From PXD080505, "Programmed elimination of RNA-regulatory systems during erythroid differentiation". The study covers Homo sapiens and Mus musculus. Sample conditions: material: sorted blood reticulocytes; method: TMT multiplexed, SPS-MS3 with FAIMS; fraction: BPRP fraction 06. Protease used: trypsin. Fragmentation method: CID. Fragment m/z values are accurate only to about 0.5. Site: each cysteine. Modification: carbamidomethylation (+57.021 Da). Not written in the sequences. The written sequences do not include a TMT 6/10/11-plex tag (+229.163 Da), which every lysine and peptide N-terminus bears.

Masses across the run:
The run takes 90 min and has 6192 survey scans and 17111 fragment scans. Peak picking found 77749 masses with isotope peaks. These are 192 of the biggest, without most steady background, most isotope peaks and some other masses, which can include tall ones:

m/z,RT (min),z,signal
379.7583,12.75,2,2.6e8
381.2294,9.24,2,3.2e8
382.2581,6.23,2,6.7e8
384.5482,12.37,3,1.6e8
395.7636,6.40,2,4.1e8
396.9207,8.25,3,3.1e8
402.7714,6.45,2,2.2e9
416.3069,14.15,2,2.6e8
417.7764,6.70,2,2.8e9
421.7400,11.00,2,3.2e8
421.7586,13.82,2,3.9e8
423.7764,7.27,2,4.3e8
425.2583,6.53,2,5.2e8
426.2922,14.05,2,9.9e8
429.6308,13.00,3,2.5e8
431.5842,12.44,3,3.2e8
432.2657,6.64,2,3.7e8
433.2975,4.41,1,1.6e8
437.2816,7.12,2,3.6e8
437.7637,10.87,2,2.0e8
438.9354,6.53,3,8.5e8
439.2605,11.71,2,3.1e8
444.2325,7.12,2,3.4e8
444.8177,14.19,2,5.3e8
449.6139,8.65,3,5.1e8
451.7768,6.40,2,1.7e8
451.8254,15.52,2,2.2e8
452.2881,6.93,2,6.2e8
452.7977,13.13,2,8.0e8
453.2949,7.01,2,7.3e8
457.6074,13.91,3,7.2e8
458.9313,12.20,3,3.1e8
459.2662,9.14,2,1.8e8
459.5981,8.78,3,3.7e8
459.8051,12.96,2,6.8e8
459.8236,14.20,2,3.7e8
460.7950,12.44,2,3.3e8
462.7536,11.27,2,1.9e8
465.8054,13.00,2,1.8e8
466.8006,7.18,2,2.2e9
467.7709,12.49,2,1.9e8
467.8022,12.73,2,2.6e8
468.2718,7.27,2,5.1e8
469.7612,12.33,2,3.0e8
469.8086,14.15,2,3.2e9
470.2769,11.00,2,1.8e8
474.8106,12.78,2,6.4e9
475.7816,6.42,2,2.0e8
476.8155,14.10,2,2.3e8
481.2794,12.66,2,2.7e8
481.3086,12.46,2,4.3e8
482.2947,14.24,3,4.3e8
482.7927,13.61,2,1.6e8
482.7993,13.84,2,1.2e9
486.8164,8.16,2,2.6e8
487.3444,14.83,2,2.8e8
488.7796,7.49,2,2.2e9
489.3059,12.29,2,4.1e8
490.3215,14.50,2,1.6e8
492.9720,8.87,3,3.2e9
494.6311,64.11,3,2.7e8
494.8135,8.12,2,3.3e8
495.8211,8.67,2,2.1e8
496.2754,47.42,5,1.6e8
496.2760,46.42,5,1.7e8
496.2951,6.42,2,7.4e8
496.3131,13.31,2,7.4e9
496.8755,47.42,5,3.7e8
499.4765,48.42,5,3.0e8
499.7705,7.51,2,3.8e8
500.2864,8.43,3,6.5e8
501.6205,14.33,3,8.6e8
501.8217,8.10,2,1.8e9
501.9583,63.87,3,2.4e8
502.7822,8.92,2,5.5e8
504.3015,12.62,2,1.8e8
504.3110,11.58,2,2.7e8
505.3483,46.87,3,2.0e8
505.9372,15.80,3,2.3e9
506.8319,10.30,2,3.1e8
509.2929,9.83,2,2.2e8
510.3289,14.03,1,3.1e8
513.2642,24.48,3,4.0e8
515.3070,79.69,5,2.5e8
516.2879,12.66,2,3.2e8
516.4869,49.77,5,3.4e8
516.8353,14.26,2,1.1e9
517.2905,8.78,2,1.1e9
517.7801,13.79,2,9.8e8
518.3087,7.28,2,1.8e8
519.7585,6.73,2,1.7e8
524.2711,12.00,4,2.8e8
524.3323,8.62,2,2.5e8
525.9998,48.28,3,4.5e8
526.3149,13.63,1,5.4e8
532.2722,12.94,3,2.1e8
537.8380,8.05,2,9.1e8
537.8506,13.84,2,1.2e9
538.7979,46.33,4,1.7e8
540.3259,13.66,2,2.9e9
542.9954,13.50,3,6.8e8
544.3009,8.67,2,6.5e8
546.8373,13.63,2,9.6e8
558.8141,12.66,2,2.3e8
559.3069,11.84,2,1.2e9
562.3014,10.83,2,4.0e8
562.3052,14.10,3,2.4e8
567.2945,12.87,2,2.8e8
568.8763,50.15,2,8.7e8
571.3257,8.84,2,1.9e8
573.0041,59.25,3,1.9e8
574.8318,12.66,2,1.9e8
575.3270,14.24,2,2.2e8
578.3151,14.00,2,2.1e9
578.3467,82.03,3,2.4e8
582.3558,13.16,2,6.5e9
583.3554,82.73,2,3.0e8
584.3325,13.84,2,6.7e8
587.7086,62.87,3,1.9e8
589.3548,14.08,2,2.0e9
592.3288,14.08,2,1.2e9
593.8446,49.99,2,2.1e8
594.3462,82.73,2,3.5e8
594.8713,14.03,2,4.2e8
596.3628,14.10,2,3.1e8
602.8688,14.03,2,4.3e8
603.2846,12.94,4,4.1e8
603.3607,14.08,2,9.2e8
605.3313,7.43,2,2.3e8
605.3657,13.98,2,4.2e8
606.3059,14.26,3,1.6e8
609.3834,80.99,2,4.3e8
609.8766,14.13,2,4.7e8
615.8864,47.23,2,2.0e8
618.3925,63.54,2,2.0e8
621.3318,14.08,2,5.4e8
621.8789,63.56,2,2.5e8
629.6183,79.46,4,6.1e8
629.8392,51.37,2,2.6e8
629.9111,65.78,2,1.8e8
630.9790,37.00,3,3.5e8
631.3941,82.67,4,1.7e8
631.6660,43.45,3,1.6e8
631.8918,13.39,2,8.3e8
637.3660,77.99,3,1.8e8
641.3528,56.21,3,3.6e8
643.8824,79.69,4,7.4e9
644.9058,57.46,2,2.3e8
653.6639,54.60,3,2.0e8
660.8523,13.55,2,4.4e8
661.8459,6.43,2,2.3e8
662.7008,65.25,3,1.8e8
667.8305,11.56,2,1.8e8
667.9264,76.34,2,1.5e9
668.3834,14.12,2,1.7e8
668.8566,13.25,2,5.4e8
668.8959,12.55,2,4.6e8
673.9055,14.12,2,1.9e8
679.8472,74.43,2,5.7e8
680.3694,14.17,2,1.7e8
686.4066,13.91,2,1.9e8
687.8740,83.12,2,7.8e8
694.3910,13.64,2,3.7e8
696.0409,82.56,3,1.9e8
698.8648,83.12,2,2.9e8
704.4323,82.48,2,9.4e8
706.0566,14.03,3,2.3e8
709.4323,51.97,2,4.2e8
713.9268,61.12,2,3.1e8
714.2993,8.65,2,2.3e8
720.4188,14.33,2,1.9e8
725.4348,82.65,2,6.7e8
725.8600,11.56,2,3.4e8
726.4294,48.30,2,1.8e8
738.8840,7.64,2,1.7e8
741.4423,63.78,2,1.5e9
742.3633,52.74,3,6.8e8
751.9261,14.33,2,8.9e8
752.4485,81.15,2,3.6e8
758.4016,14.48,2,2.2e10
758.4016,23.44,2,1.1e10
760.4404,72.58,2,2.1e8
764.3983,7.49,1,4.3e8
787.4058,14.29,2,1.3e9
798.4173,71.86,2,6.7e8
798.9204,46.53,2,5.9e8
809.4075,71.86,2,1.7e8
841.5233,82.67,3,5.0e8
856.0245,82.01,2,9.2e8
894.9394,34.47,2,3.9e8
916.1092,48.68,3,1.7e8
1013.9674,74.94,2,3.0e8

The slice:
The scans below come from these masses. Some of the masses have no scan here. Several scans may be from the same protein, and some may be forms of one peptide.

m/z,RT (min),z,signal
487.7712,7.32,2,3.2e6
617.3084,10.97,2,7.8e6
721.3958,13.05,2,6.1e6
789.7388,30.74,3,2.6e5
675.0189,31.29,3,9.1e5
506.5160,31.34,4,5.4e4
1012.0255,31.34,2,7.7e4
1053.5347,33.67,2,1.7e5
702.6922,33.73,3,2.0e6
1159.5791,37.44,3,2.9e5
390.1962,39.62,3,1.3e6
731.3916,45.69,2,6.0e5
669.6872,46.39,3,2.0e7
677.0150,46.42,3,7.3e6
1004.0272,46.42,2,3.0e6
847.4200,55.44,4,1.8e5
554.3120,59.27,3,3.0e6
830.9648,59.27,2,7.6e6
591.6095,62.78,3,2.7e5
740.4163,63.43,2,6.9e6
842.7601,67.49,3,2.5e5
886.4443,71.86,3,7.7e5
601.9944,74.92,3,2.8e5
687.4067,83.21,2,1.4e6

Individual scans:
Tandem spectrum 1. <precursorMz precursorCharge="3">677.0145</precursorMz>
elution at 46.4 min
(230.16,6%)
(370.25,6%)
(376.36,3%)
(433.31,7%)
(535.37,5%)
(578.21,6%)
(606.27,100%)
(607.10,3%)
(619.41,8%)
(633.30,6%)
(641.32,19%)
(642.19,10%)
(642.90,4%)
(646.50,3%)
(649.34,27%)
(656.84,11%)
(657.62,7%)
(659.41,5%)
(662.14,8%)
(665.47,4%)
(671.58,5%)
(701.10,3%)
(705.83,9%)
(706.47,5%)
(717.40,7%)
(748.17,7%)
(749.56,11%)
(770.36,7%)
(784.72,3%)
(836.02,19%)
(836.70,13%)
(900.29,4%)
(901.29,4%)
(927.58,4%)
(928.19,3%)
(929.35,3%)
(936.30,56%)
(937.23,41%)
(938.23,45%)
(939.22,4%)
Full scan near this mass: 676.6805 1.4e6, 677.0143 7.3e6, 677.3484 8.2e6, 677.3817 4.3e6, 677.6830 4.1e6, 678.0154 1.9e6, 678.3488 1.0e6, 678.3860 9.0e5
Assignments: y1 376.36; y2 433.31; y4 646.50; y5 717.40; y9²⁺ 606.27; y10²⁺ 641.32; y11²⁺ 705.83; y12²⁺ 770.36; y13²⁺ 836.02; b3 619.41; b4 748.17; b9²⁺ 656.84; b11²⁺ 749.56
Best hit: EMEEALTQEANVGK with a sodium ion in place of a proton (+21.982 Da); the site is not settled
Estimated probability: 90%

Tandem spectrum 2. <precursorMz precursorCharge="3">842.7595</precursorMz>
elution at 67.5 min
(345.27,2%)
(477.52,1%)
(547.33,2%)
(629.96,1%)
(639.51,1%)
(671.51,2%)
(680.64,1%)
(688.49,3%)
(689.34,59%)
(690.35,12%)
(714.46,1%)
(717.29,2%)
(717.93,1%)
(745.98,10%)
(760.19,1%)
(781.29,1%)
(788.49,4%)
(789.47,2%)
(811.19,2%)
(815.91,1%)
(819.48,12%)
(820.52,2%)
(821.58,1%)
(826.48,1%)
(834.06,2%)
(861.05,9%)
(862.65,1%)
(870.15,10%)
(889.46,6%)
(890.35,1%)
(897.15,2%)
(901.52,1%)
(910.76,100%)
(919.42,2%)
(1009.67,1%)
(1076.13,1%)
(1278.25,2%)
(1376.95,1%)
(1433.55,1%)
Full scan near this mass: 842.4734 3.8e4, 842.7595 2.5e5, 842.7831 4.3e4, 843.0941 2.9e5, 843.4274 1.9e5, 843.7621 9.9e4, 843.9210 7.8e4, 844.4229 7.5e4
Assignments: y4 689.34; y5 788.49; y6 889.46; b12²⁺ 745.98; b13²⁺ 819.48; b14²⁺ 870.15; y4-H2O 671.51; b14-H2O²⁺ 861.05; b15-H2O²⁺ 910.76; y4 isotope 690.35; y5 isotope 789.47; y6 isotope 890.35
Best hit: EPEEFGETEVGGFTVPDTK
Estimated probability: 99%

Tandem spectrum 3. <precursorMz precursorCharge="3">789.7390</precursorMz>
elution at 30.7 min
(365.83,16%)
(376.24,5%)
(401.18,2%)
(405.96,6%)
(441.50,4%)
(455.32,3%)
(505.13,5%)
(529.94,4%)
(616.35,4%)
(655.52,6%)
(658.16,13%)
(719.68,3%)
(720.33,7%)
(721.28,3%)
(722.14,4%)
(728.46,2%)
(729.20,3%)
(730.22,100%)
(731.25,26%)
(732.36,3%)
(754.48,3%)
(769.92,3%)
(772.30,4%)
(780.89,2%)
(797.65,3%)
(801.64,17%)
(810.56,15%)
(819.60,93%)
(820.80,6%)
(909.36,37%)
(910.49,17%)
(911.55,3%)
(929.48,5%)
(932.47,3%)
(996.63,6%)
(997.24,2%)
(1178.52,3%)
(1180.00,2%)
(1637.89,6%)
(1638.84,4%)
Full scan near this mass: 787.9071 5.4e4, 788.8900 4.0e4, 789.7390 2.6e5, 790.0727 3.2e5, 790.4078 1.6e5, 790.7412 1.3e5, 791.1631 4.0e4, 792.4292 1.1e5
Assignments: y1 376.24; y2 505.13; y4²⁺ 365.83; y5 801.64; y5²⁺ 401.18; y6 929.48; y7²⁺ 529.94; b5²⁺ 405.96; b6 909.36; b6²⁺ 455.32; b9 1178.52; b10²⁺ 655.52; b11²⁺ 719.68; b13 1637.89; b13²⁺ 819.60; b16²⁺ 996.63; y3-NH3 616.35; y4 or y11²⁺ 730.22; b5 or b13-H2O²⁺ 810.56; b6 isotope 910.49; b13 isotope 1638.84
Best hit: HSIQDVPGDMEQAPQEK
Estimated probability: 99%

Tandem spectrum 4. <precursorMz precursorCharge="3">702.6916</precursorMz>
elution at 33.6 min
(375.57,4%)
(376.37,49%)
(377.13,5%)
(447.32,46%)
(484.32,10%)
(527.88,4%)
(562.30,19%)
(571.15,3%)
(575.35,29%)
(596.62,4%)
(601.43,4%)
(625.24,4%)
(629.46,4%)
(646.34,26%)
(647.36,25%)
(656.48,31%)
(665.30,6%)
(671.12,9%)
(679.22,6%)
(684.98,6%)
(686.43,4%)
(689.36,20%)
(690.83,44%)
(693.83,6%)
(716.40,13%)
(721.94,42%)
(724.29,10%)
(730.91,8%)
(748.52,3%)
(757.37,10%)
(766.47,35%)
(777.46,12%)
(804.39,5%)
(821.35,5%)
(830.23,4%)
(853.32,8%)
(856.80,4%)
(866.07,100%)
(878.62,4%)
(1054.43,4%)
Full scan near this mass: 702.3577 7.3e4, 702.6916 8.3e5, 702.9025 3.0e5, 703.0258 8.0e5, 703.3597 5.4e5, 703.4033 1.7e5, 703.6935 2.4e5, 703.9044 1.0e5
Assignments: y1 376.37; y2 447.32; y3 575.35; y4 646.34; y5 777.46; y6 878.62; b3 625.24; b4 724.29; b5 853.32; b7²⁺ 484.32; b8 1054.43; b8²⁺ 527.88; b11²⁺ 665.30; b12²⁺ 730.91; b13²⁺ 766.47; b15²⁺ 866.07; y4-NH3 629.46; b9-H2O²⁺ 562.30; b11-H2O²⁺ 656.48; b12-H2O²⁺ 721.94; b13-H2O²⁺ 757.37; b14-H2O²⁺ 821.35
Best hit: TYMVEGGSSSTMAQAK
Estimated probability: 99%

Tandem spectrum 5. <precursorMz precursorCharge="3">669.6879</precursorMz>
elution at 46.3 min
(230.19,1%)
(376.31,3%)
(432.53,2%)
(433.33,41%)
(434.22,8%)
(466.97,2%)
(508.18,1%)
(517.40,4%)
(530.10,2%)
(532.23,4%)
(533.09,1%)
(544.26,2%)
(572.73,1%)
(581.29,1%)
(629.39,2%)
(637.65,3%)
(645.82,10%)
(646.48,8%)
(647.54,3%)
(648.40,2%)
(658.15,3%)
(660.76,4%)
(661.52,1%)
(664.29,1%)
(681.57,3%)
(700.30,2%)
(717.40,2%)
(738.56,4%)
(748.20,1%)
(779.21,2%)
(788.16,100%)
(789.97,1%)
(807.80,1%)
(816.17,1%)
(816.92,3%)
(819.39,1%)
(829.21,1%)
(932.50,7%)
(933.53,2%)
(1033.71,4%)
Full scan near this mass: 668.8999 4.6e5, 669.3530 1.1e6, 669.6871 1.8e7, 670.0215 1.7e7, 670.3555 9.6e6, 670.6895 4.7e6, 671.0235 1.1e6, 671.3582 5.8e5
Relative to scan 1, this peptide measures about 21.98 Da lighter. Recurring here: that scan's y1, y2 and y4. Shifted by that mass, divided by the ion's charge: scan 1's b9²⁺ to 645.82, b11²⁺ to 738.56.
Assignments: y1 376.31; y2 433.33; y4 646.48; b6 932.50; b7 1033.71; b7²⁺ 517.40; b9²⁺ 645.82; b10²⁺ 681.57; b11²⁺ 738.56; b12²⁺ 788.16; y2 isotope 434.22; y4 isotope 647.54; b6 isotope 933.53
Best hit: EMEEALTQEANVGK
Estimated probability: 99%

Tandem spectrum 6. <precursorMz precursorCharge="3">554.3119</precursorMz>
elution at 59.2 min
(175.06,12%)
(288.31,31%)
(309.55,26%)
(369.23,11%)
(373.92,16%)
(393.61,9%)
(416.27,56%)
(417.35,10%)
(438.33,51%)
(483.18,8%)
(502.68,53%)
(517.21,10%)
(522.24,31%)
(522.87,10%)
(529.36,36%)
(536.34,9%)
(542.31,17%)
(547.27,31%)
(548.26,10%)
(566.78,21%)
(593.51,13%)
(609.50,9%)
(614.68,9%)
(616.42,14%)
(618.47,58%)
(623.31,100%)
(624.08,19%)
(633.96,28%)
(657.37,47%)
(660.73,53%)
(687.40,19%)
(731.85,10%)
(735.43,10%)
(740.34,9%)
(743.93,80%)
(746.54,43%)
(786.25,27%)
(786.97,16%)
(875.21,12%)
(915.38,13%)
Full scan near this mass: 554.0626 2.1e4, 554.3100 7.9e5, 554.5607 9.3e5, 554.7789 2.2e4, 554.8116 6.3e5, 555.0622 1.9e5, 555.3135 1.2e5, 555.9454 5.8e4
Assignments: y1 175.06; y2 288.31; y3 416.27; y4 529.36; y5 657.37; y6²⁺ 393.61; y7 915.38; y8²⁺ 522.24; b3 547.27; b4 618.47; b5 746.54; b5²⁺ 373.92; b6²⁺ 438.33; b7²⁺ 502.68; b8²⁺ 566.78; b9²⁺ 623.31; b10²⁺ 687.40; b11²⁺ 743.93; y10²⁺ or b9-H2O²⁺ 614.68; y3 isotope 417.35; b3 isotope 548.26
Best hit: GFLAQEEQLQLR
Estimated probability: 99%

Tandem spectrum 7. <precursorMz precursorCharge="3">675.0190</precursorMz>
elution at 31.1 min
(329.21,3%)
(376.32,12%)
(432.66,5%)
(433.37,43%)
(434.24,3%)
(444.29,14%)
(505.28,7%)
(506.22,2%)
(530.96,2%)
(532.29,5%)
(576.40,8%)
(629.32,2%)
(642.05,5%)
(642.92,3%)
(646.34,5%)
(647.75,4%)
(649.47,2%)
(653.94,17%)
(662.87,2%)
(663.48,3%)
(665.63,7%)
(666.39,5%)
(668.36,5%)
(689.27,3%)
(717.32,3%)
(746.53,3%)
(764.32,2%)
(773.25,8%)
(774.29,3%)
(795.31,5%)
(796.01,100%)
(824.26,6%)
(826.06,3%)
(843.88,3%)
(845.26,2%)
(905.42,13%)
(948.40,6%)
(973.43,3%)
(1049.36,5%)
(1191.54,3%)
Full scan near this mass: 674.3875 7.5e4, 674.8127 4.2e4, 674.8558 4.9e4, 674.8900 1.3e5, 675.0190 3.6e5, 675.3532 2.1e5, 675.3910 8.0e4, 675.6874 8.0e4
Compared with scan 5, this peptide measures about 15.99 Da heavier. The peaks in common include scan 5's y1, y2 and y4. Shifted by that mass, divided by the ion's charge: scan 5's b6 to 948.40, b7 to 1049.36, b9²⁺ to 653.94, b10²⁺ to 689.27, b12²⁺ to 796.01.
Assignments: y1 376.32; y2 433.37; y3 532.29; y4 646.34; y5 717.32; b4 764.32; b6 948.40; b7 1049.36; b9²⁺ 653.94; b10²⁺ 689.27; b12²⁺ 796.01; y4-NH3 629.32; y2 isotope 434.24
Best hit: EM(ox)EEALTQEANVGK
Estimated probability: 99%

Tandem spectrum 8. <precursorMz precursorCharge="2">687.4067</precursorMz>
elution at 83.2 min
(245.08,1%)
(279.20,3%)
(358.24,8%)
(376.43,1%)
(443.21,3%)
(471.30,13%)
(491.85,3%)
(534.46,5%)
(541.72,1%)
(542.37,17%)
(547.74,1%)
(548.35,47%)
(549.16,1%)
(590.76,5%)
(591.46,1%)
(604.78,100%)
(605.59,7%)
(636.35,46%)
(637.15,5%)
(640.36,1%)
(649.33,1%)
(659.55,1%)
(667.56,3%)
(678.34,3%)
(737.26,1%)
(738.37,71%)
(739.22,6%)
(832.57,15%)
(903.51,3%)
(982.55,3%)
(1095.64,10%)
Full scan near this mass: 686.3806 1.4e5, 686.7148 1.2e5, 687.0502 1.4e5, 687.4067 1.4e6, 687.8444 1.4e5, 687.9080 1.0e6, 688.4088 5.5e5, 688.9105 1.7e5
Assignments: y2 279.20; y5 636.35; y7 832.57; y8 903.51; b2 358.24; b3 471.30; b4 542.37; b6 738.37; b8 982.55; b9 1095.64; precursor-H2O²⁺ 678.34; y5 isotope 637.15; b6 isotope 739.22
Best hit: AGLAPVPM(ox)IIF
Estimated probability: 98%

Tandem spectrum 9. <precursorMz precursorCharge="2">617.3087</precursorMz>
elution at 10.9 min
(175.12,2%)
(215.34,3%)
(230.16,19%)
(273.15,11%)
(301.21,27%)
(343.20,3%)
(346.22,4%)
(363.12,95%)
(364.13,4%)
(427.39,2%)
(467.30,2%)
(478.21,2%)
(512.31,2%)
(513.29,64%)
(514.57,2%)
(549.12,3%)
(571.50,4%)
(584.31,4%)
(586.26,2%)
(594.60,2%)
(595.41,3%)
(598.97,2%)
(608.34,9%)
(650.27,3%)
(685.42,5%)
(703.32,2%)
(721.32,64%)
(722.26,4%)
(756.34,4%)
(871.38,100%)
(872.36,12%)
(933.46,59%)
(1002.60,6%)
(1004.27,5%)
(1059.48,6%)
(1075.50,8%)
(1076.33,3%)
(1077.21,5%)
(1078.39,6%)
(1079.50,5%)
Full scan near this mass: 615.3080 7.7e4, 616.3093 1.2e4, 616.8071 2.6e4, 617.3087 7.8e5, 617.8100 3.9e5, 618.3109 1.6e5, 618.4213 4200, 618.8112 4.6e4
Assignments: y1 175.12; y3 363.12; y4 478.21; y5 549.12; y6 650.27; y7 721.32; y9 933.46; y9²⁺ 467.30; b1 301.21; b3 513.29; b4 584.31; b5 685.42; b6 756.34; b7 871.38; b8 1002.60; b9 1059.48; y3-NH3 346.22; y7-H2O 703.32; a1 273.15; precursor-H2O²⁺ 608.34; y3 isotope 364.13; y7 isotope 722.26; b7 isotope 872.36
Best hit: APDATADMGR
Estimated probability: 99%

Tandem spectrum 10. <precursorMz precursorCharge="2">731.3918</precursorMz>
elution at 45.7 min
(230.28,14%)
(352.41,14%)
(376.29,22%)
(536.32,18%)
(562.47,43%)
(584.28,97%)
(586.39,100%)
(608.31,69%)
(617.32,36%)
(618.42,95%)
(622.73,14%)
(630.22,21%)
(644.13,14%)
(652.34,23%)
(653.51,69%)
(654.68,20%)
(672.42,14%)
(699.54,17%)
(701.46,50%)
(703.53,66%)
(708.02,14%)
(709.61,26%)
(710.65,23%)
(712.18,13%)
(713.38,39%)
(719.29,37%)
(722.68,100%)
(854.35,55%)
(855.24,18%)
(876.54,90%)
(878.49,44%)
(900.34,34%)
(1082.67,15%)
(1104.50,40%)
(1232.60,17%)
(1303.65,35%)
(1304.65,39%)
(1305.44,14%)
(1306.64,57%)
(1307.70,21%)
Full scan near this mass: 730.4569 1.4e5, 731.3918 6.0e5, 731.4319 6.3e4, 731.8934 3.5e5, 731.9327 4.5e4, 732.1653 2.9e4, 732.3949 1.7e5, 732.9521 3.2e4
Assignments: y1 376.29; y2 562.47; y3 713.38; y4 876.54; y6 1104.50; b3 586.39; b5 900.34; precursor-H2O²⁺ 722.68
Best hit: QLDYEWK, carrying a sodium ion in place of a proton (+21.982 Da) at an undetermined site
Estimated probability: 90%

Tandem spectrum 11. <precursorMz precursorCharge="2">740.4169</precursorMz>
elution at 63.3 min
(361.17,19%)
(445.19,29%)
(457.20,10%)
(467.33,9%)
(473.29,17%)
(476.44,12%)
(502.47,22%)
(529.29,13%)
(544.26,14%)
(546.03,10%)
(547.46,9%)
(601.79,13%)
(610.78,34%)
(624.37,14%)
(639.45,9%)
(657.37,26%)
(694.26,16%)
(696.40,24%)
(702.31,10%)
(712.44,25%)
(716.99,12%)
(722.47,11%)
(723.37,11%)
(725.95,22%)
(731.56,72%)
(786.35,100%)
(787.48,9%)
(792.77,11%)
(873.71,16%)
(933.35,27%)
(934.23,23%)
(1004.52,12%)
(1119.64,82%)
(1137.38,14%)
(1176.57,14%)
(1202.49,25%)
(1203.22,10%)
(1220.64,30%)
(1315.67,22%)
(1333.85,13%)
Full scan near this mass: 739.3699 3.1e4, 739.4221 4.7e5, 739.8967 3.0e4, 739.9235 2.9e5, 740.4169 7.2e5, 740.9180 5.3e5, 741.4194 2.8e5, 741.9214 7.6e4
Assignments: nothing assigned
Best hit: no peptide assigned

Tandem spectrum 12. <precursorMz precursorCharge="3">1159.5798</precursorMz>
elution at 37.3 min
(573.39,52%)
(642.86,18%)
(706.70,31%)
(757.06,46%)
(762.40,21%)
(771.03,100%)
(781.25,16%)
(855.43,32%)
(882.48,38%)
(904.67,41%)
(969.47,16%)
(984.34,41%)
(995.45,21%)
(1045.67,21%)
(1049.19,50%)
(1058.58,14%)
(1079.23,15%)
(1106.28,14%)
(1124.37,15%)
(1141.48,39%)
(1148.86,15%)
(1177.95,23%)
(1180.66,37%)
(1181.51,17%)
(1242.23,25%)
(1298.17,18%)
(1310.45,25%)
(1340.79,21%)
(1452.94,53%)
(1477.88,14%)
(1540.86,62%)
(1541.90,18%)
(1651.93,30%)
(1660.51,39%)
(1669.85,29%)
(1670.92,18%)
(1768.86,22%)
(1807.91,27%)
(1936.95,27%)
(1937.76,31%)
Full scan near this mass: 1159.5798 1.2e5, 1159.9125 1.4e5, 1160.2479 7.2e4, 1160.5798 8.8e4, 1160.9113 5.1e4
Assignments: y7 781.25; y8 882.48; y9 995.45; y11 1180.66; y15 1669.85; y16 1768.86; y18 1936.95; y24²⁺ 1452.94; b3 573.39; b5 1058.58; b7²⁺ 642.86; b9 1540.86; b9²⁺ 771.03; b11²⁺ 855.43; b12 1807.91; b12²⁺ 904.67; b13²⁺ 984.34; b14²⁺ 1049.19; b17²⁺ 1177.95; b19²⁺ 1298.17; b26²⁺ 1651.93; y11 isotope 1181.51; b9 isotope 1541.90; y15 isotope 1670.92; y18 isotope 1937.76
Best hit: VEDKQPEQQPAVCEAEGQLTSTSETTR
Estimated probability: 99%

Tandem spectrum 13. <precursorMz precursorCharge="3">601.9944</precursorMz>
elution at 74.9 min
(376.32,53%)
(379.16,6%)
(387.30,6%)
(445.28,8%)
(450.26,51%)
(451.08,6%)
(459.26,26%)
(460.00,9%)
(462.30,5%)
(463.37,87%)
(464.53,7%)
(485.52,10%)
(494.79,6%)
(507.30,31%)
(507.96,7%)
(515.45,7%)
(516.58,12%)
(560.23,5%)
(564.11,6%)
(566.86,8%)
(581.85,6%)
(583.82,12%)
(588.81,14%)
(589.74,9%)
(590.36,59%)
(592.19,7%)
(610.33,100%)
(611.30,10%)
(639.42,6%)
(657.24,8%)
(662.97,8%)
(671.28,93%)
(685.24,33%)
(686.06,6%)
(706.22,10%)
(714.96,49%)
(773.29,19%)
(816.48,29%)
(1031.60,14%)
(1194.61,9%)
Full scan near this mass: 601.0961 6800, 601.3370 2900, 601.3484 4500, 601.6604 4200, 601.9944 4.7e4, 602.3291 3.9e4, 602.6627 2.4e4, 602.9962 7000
Assignments: y1 376.32; y2 463.37; y3 610.33; y4 773.29; y4²⁺ 387.30; y6²⁺ 494.79; y7²⁺ 560.23; b6 816.48; b7²⁺ 459.26; b8 1031.60; b8²⁺ 516.58; b9 1194.61; b10²⁺ 671.28; b11²⁺ 714.96; y2-H2O 445.28; b7-H2O²⁺ 450.26; b8-H2O²⁺ 507.30; b9-H2O²⁺ 588.81; y2 isotope 464.53; y3 isotope 611.30
Best hit: ALAAEMTNYFSK
Estimated probability: 99%

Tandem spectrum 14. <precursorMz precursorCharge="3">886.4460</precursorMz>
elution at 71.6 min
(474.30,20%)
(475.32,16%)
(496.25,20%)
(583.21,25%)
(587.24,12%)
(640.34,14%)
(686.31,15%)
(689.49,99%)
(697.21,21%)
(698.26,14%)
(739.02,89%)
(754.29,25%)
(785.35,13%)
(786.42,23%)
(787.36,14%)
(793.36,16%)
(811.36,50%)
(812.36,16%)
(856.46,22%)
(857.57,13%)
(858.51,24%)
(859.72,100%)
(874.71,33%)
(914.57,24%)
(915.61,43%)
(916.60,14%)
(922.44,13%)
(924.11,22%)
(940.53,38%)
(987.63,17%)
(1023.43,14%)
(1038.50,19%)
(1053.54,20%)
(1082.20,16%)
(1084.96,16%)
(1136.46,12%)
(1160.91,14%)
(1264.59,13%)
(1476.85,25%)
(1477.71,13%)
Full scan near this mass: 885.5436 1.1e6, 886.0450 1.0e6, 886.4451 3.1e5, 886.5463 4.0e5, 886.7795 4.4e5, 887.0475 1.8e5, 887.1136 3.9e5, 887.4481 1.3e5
Assignments: y4 496.25; y5 583.21; y6 640.34; y8 754.29; y9 811.36; y10 940.53; y11 1053.54; b7 1023.43; b8 1136.46; b9 1264.59; b10²⁺ 689.49; b11 1476.85; b11²⁺ 739.02; b13²⁺ 859.72; b14²⁺ 924.11; b18²⁺ 1038.50; b21²⁺ 1160.91; y9-H2O 793.36; y10-H2O 922.44; y7 or y14²⁺ 697.21; y9 isotope 812.36; b11 isotope 1477.71
Best hit: AFCTGQELQLVQLEGGGGSGTYR
Estimated probability: 99%

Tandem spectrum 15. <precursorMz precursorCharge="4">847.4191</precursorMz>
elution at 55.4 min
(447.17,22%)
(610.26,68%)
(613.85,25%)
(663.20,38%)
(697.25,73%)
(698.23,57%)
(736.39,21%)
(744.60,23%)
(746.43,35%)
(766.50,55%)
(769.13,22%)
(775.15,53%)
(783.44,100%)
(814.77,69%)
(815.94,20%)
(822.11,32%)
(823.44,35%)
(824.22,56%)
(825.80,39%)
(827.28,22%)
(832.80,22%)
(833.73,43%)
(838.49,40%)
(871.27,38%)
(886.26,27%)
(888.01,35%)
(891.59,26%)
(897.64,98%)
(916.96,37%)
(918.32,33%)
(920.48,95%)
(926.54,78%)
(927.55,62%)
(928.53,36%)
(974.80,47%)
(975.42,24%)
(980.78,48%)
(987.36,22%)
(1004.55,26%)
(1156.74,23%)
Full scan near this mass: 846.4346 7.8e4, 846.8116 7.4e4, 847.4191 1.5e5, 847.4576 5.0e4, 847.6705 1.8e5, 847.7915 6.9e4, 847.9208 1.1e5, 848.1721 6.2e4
Assignments: y2 447.17; y3 610.26; y4 697.25; y14²⁺ 871.27; b6 920.48; b11²⁺ 766.50; b12²⁺ 823.44; y16-H2O²⁺ 987.36
Best hit: TTYPIDETMIHNGPPHSSNFGYSYAK isolated at M+1
Estimated probability: 65%
Alternatives: TTYPIDETMIHN(deam)GPPHSSNFGYSYAK [10%]; TTYPIDETMIHNGPPHSSN(deam)FGYSYAK [10%]

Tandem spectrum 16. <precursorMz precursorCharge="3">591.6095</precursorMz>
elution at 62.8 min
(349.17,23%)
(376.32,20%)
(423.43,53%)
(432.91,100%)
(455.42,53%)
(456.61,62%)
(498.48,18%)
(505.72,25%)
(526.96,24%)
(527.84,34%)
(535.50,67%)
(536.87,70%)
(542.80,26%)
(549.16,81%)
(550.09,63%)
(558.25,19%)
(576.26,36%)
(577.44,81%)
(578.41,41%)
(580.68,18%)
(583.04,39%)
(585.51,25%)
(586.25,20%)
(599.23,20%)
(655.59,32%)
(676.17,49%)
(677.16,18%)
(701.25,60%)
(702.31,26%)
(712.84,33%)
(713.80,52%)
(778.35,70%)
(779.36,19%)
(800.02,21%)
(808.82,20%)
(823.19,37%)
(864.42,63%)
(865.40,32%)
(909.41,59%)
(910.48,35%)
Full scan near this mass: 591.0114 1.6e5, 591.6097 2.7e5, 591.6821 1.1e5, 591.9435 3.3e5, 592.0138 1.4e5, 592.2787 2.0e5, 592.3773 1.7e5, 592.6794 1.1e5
Assignments: y3 423.43; y4 586.25; y5 701.25; y6 864.42; y6²⁺ 432.91; y7²⁺ 498.48; y8²⁺ 526.96; b5 778.35; b6 909.41; b6²⁺ 455.42; b7²⁺ 536.87; b9²⁺ 676.17; b11²⁺ 800.02; y5 isotope 702.31; b5 isotope 779.36; y6 isotope 865.40; b6 isotope 910.48
Best hit: QTDFGMYDYFTR
Estimated probability: 99%

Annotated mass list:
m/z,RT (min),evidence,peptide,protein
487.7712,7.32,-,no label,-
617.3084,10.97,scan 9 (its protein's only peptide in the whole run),APDATADMGR,Man2c1 (rests on one peptide)
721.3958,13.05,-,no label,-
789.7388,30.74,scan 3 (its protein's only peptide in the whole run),HSIQDVPGDMEQAPQEK,Rapgef6 (rests on one peptide)
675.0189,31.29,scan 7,EM(ox)EEALTQEANVGK,Trim58
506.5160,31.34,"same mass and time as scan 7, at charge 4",EM(ox)EEALTQEANVGK,Trim58
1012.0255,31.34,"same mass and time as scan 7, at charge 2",EM(ox)EEALTQEANVGK,Trim58
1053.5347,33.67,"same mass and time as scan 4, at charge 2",TYMVEGGSSSTMAQAK,Urod
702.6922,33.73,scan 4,TYMVEGGSSSTMAQAK,Urod
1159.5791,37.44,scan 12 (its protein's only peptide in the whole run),VEDKQPEQQPAVCEAEGQLTSTSETTR,Slk (rests on one peptide)
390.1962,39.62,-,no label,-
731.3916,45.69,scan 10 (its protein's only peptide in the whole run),QLDYEWK with a sodium ion in place of a proton (+21.982 Da); the site is not settled,Prkaa1 (rests on one peptide)
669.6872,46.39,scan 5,EMEEALTQEANVGK,Trim58
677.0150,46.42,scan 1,"EMEEALTQEANVGK plus a sodium ion in place of a proton (+21.982 Da), site not determined",Trim58
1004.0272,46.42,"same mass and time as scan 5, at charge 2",EMEEALTQEANVGK,Trim58
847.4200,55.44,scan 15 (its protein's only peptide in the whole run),TTYPIDETMIHNGPPHSSNFGYSYAK isolated at M+1 (uncertain),"Gfus, if the peptide is right (rests on one peptide)"
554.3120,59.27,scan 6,GFLAQEEQLQLR,Trim58
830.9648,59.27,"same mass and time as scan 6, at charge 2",GFLAQEEQLQLR,Trim58
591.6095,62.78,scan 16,QTDFGMYDYFTR,Pi4ka (or a close relative)
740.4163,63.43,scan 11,no label,-
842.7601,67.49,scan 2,EPEEFGETEVGGFTVPDTK,Ehbp1l1
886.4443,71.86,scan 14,AFCTGQELQLVQLEGGGGSGTYR,Ehbp1l1
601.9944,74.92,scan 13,ALAAEMTNYFSK,Ascc3
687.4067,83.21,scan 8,AGLAPVPM(ox)IIF,Urod

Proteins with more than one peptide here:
- Scans 1, 5, 6 and 7: 2 peptides of E3 ubiquitin-protein ligase TRIM58 (Trim58, Q5NCC9). These scans cover residues 152-165 and 190-201 of its 485 residues.
- Scans 2 and 14: 2 peptides of EH domain-binding protein 1-like protein 1 (Ehbp1l1, Q99MS7). These scans cover residues 643-661 and 1313-1335 of its 1716 residues.
- Scans 4 and 8: 2 peptides of Uroporphyrinogen decarboxylase (Urod, P70697). These scans cover residues 163-178 and 251-261 of its 367 residues.